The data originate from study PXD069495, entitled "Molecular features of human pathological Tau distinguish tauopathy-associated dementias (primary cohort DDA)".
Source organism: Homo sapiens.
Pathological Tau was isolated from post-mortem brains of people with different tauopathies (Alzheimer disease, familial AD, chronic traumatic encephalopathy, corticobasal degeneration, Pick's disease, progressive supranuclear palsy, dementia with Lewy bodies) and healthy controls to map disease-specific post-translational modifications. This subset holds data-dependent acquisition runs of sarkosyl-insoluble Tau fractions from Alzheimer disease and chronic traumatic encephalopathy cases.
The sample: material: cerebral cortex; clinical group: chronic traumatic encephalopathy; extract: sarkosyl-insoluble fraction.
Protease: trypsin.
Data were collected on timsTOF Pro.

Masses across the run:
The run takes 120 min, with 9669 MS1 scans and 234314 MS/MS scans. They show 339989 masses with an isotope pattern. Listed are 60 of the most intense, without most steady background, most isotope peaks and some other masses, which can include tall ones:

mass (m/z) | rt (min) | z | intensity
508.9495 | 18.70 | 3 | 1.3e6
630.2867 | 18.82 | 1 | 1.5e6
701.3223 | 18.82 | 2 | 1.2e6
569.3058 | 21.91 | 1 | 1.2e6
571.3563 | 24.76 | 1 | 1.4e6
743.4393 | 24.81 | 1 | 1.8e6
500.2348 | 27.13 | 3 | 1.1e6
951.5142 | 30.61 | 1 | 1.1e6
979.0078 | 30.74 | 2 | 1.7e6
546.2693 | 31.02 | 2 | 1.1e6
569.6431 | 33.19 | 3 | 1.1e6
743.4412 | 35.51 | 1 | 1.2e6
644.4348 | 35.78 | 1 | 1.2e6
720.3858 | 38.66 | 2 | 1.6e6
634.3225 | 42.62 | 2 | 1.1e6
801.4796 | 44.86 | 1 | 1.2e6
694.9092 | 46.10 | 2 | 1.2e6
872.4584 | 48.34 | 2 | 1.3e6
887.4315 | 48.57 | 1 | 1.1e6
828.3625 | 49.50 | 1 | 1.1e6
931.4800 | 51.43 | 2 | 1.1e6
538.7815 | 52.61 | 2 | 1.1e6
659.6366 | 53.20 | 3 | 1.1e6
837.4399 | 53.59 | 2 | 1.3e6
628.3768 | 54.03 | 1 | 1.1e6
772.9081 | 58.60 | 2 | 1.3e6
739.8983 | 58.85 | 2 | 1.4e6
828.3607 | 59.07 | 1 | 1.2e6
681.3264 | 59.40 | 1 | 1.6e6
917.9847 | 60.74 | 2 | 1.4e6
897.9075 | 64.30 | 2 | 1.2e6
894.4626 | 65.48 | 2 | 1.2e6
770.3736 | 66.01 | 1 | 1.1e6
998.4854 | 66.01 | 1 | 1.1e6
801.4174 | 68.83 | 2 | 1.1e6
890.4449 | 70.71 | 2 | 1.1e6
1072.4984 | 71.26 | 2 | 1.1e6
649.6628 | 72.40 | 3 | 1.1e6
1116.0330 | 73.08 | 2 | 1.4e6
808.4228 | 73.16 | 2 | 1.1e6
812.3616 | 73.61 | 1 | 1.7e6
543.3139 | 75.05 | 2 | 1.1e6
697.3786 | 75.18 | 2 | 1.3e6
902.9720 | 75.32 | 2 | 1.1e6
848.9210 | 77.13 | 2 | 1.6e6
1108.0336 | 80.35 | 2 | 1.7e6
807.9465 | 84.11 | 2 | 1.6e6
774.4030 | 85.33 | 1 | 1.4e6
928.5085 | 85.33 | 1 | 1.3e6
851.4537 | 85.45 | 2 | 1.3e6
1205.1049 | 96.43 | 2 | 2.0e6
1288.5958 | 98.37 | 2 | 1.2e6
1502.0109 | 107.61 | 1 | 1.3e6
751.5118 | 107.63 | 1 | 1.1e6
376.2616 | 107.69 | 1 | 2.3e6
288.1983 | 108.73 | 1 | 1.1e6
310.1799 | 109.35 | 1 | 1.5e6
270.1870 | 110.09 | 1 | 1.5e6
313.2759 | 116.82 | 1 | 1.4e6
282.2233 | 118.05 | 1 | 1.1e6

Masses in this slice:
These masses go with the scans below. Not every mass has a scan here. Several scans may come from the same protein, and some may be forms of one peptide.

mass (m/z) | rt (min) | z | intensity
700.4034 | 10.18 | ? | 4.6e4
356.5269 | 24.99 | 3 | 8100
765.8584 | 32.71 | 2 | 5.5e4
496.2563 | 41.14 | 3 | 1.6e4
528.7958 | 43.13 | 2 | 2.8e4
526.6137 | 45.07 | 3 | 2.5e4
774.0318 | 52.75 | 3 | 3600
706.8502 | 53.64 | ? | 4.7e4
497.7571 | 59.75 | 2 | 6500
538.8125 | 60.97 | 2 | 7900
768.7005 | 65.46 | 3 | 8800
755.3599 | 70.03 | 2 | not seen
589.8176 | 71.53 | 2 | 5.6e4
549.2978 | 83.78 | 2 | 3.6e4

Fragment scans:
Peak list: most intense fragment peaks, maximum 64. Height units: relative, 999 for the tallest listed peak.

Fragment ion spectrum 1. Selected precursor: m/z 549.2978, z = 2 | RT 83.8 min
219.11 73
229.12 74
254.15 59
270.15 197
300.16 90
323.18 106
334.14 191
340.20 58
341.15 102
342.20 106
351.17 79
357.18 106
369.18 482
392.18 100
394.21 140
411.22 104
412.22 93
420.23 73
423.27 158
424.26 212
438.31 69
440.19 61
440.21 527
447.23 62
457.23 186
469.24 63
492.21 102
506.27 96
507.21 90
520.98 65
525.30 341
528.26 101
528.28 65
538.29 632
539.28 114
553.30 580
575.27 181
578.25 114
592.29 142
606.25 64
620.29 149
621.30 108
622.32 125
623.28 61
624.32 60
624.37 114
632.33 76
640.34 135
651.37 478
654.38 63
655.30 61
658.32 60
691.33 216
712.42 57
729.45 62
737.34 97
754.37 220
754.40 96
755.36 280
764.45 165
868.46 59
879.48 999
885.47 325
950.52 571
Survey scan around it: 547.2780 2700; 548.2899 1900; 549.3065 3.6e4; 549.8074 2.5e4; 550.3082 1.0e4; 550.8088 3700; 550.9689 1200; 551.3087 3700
Possible peptides:
1. FADLLDYIK	almost certain, 99%
From: Hypoxanthine-guanine phosphoribosyltransferase (HPRT1, P00492)
Peak identities:
423.27,y3 +YIK
538.29,y4 +D
651.37,y5 +L
764.45,y6 +L
879.48,y7 +D
950.52,y8 +A
219.11,b2 +FA
334.14,b3 +D
447.23,b4 +L
342.20,int DLL
392.18,int LDY
457.23,int DLLD

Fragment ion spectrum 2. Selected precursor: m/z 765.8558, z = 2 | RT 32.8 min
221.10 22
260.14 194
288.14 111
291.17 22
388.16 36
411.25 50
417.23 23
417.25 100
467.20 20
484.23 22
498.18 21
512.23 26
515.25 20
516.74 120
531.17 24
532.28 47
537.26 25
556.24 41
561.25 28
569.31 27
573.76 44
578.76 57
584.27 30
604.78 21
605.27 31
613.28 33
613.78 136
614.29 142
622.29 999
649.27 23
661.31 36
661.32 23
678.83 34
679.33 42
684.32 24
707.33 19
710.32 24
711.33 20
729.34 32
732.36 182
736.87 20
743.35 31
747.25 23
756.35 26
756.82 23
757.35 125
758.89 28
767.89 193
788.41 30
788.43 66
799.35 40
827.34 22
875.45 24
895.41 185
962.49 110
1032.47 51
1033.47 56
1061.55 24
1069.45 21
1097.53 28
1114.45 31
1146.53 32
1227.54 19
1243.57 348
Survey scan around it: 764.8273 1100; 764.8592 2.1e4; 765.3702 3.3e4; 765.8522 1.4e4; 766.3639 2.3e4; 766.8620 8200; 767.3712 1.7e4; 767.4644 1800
Possible peptides:
1. C[Propionamide]IPNHYAEDLER	almost certain, 99%
From: Hypoxanthine-guanine phosphoribosyltransferase (HPRT1, P00492)
Peak identities:
417.25,y3 +LER
532.28,y4 +D
661.31,y5 +E
732.36,y6 +A
895.41,y7 +Y
1032.47,y8 +H
516.74,y8(2+)
1146.53,y9 +N
573.76,y9(2+)
1243.57,y10 +P
622.29,y10(2+)
678.83,y11(2+) +I
288.14,b2 +C[Propionamide]I
799.35,b6
1114.45,b9 +AED
1227.54,b10 +L
614.29,b10(2+)
515.25,y4-NH3
613.28,y10-H2O(2+)
613.78,y10-NH3(2+)
605.27,b10-H2O(2+)
260.14,a2
757.35,precursor-NH3(2+)
512.23,int PNHY
679.33,y11(2+) M+1
1033.47,y8 M+1

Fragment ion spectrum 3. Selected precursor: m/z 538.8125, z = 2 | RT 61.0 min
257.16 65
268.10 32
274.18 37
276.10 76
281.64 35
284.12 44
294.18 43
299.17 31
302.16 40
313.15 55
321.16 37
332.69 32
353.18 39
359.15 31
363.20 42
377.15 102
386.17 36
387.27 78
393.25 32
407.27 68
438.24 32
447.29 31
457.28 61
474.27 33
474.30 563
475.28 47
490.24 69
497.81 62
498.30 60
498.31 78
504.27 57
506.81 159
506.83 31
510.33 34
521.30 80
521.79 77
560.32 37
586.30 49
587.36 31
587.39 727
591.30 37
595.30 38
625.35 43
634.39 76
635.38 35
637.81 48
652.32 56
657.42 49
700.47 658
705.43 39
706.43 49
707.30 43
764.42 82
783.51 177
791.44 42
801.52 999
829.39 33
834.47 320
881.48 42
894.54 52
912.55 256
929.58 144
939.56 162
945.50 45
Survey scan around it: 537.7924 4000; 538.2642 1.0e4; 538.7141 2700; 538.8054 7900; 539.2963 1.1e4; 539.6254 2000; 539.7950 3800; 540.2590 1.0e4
Possible peptides:
1. M[Oxidation]QTLLSLVR	almost certain, 99%
From: Hypoxanthine-guanine phosphoribosyltransferase (HPRT1, P00492)
Peak identities:
274.18,y2 +VR
387.27,y3 +L
474.30,y4 +S
587.39,y5 +L
700.47,y6 +L
801.52,y7 +T
929.58,y8 +Q
276.10,b2 +M[Oxidation]Q
377.15,b3 +T
490.24,b4 +L
257.16,y2-NH3
783.51,y7-H2O
912.55,y8-NH3
313.15,b3-CH4SO
506.81,precursor-CH4SO(2+)

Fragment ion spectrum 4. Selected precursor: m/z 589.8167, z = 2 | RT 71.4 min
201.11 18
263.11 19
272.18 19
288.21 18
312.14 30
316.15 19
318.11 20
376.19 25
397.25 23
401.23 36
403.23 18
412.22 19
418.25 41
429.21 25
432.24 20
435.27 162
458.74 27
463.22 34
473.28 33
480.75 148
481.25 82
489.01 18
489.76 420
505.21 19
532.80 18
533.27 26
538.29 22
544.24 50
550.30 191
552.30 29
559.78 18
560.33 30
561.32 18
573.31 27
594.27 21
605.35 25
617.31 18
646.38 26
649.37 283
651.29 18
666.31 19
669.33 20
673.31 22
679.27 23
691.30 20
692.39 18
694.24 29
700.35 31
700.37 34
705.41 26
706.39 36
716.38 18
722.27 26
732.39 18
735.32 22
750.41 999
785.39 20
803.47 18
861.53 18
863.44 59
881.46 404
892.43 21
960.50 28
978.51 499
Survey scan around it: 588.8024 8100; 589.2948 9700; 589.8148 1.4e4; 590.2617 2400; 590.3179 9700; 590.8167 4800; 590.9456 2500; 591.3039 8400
Possible peptides:
1. SIPMTVDFIR	almost certain, 99%
From: Hypoxanthine-guanine phosphoribosyltransferase (HPRT1, P00492)
Peak identities:
435.27,y3 +FIR
550.30,y4 +D
649.37,y5 +V
750.41,y6 +T
881.46,y7 +M
978.51,y8 +P
489.76,y8(2+)
429.21,b4
418.25,y3-NH3
533.27,y4-NH3
863.44,y7-H2O
960.50,y8-H2O
480.75,y8-H2O(2+)
481.25,y8-NH3(2+)
463.22,int TVDF
544.24,int PMTVD

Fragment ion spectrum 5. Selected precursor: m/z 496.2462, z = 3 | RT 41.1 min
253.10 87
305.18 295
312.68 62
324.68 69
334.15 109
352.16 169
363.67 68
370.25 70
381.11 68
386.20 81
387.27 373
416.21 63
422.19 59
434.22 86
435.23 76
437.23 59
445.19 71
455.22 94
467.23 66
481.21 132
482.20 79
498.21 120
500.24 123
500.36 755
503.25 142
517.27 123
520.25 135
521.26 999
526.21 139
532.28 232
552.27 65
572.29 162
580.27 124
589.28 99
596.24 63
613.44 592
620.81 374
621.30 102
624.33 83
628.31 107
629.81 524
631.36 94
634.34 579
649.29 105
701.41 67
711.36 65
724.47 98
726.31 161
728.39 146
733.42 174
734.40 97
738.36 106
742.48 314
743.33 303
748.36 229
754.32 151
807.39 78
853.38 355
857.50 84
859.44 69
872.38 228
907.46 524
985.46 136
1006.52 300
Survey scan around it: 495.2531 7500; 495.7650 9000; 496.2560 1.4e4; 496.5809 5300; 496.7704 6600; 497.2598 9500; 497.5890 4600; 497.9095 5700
Possible peptides:
1. DLN[Deamidated]HVC[Propionamide]VISETGK	almost certain, 98%
From: Hypoxanthine-guanine phosphoribosyltransferase (HPRT1, P00492)
Peak identities:
305.18,y3 +TGK
434.22,y4 +E
521.26,y5 +S
634.34,y6 +I
733.42,y7 +V
907.46,y8 +C[Propionamide]
1006.52,y9 +V
572.29,y10(2+) +H
629.81,y11(2+) +N[Deamidated]
481.21,b4
580.27,b5 +V
754.32,b6 +C[Propionamide]
853.38,b7 +V
416.21,y4-H2O
503.25,y5-H2O
620.81,y11-H2O(2+)
621.30,y11-NH3(2+)
352.16,int N[Deamidated]HV
526.21,int N[Deamidated]HVC[Propionamide]

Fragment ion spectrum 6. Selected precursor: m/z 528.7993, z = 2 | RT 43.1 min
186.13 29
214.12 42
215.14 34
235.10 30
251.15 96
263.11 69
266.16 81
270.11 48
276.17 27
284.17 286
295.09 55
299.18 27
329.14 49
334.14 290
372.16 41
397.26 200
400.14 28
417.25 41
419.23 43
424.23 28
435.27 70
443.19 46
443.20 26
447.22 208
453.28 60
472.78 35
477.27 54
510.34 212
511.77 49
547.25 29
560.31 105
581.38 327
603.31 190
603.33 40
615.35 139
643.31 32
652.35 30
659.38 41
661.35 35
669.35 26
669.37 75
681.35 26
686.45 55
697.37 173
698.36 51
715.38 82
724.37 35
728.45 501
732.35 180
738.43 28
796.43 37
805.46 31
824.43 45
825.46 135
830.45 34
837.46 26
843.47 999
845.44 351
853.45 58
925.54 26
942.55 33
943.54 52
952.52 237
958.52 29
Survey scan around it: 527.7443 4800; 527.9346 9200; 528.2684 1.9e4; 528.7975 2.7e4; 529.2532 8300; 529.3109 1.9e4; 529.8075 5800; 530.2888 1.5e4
Possible peptides:
1. NVDFALIHK	almost certain, 99%
From: Ribose-phosphate pyrophosphokinase 1 (PRPS1, P60891) (or a close relative)
Peak identities:
284.17,y2 +HK
397.26,y3 +I
510.34,y4 +L
581.38,y5 +A
728.45,y6 +F
843.47,y7 +D
942.55,y8 +V
214.12,b2 +NV
329.14,b3 +D
547.25,b5 +FA
266.16,y2-H2O
825.46,y7-H2O
643.31,b6-NH3
447.22,b8-NH3(2+)
251.15,int IH
334.14,int DFA
435.27,int ALIH

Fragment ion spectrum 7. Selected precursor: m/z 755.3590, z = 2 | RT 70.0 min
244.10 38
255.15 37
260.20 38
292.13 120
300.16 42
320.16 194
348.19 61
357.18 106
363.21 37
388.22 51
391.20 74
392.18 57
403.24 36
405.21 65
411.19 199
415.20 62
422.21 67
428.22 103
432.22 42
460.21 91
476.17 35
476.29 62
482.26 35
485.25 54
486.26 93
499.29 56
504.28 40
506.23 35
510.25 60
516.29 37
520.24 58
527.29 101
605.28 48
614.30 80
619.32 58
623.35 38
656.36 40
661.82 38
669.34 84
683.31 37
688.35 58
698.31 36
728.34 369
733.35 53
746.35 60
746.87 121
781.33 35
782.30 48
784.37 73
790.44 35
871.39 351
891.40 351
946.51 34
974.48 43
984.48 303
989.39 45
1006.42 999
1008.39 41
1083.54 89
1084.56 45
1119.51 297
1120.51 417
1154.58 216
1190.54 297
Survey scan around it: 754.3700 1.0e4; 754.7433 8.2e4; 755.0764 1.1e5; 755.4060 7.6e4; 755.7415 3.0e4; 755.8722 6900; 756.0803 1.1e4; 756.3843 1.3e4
Possible peptides:
1. VGYALDYNEYFR	almost certain, 99%
From: Hypoxanthine-guanine phosphoribosyltransferase (HPRT1, P00492) (or a close relative)
Peak identities:
485.25,y3 +YFR
614.30,y4 +E
728.34,y5 +N
891.40,y6 +Y
1006.42,y7 +D
1119.51,y8 +L
1190.54,y9 +A
320.16,b3 +VGY
391.20,b4 +A
504.28,b5 +L
619.32,b6 +D
989.39,y7-NH3
476.29,a5
746.35,precursor-H2O(2+)
348.19,int YAL
392.18,int LDY
506.23,int LDYN

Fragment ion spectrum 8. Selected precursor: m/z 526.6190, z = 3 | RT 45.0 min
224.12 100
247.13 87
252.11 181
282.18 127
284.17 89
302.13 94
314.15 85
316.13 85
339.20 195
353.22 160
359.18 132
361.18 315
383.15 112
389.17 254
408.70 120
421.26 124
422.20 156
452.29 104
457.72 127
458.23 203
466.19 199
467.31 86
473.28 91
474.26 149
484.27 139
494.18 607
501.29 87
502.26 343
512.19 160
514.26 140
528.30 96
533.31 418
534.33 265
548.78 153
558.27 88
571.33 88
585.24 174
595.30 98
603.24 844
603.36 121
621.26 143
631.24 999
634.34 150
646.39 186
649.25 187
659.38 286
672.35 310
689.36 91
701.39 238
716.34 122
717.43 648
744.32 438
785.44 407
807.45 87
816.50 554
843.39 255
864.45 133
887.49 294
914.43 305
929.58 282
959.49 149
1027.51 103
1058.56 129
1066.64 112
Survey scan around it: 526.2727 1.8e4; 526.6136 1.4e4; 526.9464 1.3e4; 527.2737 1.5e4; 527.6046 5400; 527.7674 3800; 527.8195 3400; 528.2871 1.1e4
Possible peptides:
1. EMGGHHIVALC[Propionamide]VLK	almost certain, 99%
From: Hypoxanthine-guanine phosphoribosyltransferase (HPRT1, P00492)
Peak identities:
533.31,y4
646.39,y5 +L
717.43,y6 +A
816.50,y7 +V
929.58,y8 +I
1066.64,y9 +H
659.38,y12(2+) +GGH
512.19,b5
649.25,b6 +H
494.18,b5-H2O
631.24,b6-H2O
316.13,b6-H2O(2+)
744.32,b7-H2O
843.39,b8-H2O
914.43,b9-H2O
457.72,b9-H2O(2+)
1027.51,b10-H2O
514.26,b10-H2O(2+)
252.11,int GGH
383.15,int MGGH

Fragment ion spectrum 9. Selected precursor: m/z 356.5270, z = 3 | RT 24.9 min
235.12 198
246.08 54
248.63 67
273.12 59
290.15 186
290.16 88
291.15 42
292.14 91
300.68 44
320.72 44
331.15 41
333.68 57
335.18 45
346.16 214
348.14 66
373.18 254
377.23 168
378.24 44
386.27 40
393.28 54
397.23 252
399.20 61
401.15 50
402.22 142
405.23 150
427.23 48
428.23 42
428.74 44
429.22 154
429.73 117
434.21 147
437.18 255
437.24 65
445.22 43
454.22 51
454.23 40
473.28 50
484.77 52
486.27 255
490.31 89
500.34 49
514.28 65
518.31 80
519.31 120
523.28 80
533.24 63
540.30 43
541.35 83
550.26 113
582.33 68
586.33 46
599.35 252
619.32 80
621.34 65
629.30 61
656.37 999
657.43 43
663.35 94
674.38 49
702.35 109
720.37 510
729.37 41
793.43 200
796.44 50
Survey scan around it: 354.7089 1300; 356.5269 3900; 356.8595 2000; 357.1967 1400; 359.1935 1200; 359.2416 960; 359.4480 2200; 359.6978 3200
Possible peptides:
1. IPHGLIM[Oxidation]DR	almost certain, 99%
From: Hypoxanthine-guanine phosphoribosyltransferase (HPRT1, P00492)
Peak identities:
290.15,y2 +DR
437.18,y3 +M[Oxidation]
550.26,y4 +I
663.35,y5 +L
720.37,y6 +G
429.22,y7(2+) +H
405.23,b4
518.31,b5 +L
273.12,y2-NH3
373.18,y3-CH4SO
486.27,y4-CH4SO
533.24,y4-NH3
599.35,y5-CH4SO
656.37,y6-CH4SO
702.35,y6-H2O
793.43,y7-CH4SO
490.31,a5
292.14,int PHG

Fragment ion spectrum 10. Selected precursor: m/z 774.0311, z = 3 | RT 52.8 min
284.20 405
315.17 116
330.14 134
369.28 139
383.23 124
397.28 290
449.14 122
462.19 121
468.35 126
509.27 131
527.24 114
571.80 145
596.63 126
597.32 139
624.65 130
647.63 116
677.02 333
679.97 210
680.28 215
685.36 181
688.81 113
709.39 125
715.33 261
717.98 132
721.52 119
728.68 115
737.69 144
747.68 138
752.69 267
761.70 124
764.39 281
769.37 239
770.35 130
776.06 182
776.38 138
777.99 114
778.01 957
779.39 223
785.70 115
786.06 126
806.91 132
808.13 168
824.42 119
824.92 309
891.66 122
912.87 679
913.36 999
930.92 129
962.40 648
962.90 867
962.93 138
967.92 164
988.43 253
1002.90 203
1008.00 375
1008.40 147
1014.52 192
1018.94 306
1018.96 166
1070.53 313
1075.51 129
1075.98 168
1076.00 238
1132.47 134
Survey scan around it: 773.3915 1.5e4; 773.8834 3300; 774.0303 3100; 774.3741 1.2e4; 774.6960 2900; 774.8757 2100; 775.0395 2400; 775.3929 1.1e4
Possible peptides:
1. VAILVDDM[Oxidation]ADTC[Propionamide]GTIC[Propionamide]HAADK	highly likely, 90%
From: Ribose-phosphate pyrophosphokinase 1 (PRPS1, P60891) (or a close relative)
Peak identities:
715.33,y6
688.81,y12(2+)
912.87,y16(2+)
962.40,y17(2+) +V
1018.94,y18(2+) +L
284.20,b3 +VAI
397.28,b4 +L
315.17,y3-H2O
680.28,y12-NH3(2+)
752.69,precursor-CH4SO(3+)
449.14,int DDM[Oxidation]A
913.36,y16(2+) M+1
962.90,y17(2+) M+1

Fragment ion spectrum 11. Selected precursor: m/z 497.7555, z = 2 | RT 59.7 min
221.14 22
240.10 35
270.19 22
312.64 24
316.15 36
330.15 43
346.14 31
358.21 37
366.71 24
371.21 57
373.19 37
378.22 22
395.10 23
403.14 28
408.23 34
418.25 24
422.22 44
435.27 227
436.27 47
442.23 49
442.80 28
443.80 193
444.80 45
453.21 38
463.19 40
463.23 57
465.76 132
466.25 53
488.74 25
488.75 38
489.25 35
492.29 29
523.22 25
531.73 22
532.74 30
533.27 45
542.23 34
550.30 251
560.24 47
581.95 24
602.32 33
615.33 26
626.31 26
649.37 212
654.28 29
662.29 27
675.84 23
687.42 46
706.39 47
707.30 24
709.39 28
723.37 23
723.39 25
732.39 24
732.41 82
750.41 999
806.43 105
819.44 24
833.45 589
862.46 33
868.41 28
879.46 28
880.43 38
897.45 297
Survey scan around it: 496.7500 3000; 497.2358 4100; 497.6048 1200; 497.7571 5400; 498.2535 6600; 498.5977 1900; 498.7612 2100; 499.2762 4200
Against scan 4, this peptide measures about 184.12 Da lighter. Recurring here: that scan's y3, y4, y5 and y6.
Possible peptides:
1. PM[Oxidation]TVDFIR	almost certain, 99%
From: Hypoxanthine-guanine phosphoribosyltransferase (HPRT1, P00492)
Peak identities:
435.27,y3 +FIR
550.30,y4 +D
649.37,y5 +V
750.41,y6 +T
897.45,y7 +M[Oxidation]
346.14,b3 +PM[Oxidation]T
560.24,b5 +VD
707.30,b6 +F
418.25,y3-NH3
533.27,y4-NH3
732.41,y6-H2O
366.71,y6-H2O(2+)
833.45,y7-CH4SO
880.43,y7-NH3
542.23,b5-H2O
488.75,precursor-H2O(2+)
489.25,precursor-NH3(2+)
316.15,int TVD
463.19,int M[Oxidation]TVD

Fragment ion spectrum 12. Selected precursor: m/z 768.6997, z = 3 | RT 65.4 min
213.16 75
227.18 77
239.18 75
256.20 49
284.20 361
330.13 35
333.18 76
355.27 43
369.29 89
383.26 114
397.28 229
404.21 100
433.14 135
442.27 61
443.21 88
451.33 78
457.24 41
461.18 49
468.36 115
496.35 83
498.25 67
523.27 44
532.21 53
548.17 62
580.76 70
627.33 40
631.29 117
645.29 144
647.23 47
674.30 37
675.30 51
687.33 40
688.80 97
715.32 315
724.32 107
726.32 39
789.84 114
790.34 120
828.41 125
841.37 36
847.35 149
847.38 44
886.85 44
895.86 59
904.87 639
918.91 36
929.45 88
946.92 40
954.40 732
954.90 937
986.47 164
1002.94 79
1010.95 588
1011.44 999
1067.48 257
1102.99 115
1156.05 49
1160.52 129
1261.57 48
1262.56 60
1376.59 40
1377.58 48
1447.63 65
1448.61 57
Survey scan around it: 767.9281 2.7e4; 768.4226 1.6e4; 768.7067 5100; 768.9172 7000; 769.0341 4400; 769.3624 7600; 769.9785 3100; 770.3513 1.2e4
Relative to scan 10, the neutral mass is about 15.99 Da lighter. Recurring here: scan 10's b3, b4, y6 and y12(2+). Shifted by that mass, divided by the ion's charge: scan 10's y16(2+) to 904.87, y17(2+) to 954.40, y18(2+) to 1010.95.
Possible peptides:
1. VAILVDDMADTC[Propionamide]GTIC[Propionamide]HAADK	almost certain, 99%
From: Ribose-phosphate pyrophosphokinase 1 (PRPS1, P60891) (or a close relative)
Peak identities:
333.18,y3 +ADK
404.21,y4 +A
715.32,y6 +C[Propionamide]H
828.41,y7 +I
929.45,y8 +T
986.47,y9 +G
1160.52,y10 +C[Propionamide]
580.76,y10(2+)
1261.57,y11 +T
631.29,y11(2+)
1376.59,y12 +D
688.80,y12(2+)
1447.63,y13 +A
724.32,y13(2+)
789.84,y14(2+) +M
847.35,y15(2+) +D
904.87,y16(2+) +D
954.40,y17(2+) +V
1010.95,y18(2+) +L
674.30,y18(3+)
1067.48,y19(2+) +I
1102.99,y20(2+) +A
284.20,b3 +VAI
397.28,b4 +L
496.35,b5 +V
523.27,y5-H2O
895.86,y16-H2O(2+)
256.20,a3
468.36,a5
213.16,int LV
330.13,int VDD
433.14,int DDMA
443.21,int LVDD
790.34,y14(2+) M+1
954.90,y17(2+) M+1
1011.44,y18(2+) M+1
1377.58,y12 M+1

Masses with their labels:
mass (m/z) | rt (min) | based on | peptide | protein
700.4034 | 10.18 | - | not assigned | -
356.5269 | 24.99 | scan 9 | IPHGLIM[Oxidation]DR | HPRT1
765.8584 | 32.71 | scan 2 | C[Propionamide]IPNHYAEDLER | HPRT1
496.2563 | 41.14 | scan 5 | DLN[Deamidated]HVC[Propionamide]VISETGK | HPRT1
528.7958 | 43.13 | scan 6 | NVDFALIHK | PRPS1 (or a close relative)
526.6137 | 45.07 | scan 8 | EMGGHHIVALC[Propionamide]VLK | HPRT1
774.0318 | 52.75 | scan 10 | VAILVDDM[Oxidation]ADTC[Propionamide]GTIC[Propionamide]HAADK | PRPS1 (or a close relative)
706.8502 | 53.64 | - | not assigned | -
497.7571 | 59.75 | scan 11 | PM[Oxidation]TVDFIR | HPRT1
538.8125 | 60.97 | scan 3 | M[Oxidation]QTLLSLVR | HPRT1
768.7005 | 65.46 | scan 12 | VAILVDDMADTC[Propionamide]GTIC[Propionamide]HAADK | PRPS1 (or a close relative)
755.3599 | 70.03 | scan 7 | VGYALDYNEYFR | HPRT1 (or a close relative)
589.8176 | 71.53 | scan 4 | SIPMTVDFIR | HPRT1
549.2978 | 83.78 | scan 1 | FADLLDYIK | HPRT1

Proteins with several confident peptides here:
- Scans 1, 2, 3, 4, 5, 7, 8, 9 and 11: 9 peptides of Hypoxanthine-guanine phosphoribosyltransferase (HPRT1, P00492). These scans cover residues 23-34, 37-45, 56-69, 75-83, 92-101, 143-151 and 189-213 of its 218 residues. 1 of the peptides could also come from a close relative.
- Scans 6, 10 and 12: 2 peptides of Ribose-phosphate pyrophosphokinase 1 (PRPS1, P60891). These scans cover residues 186-194 and 215-235 of its 318 residues. Each could also come from a close relative.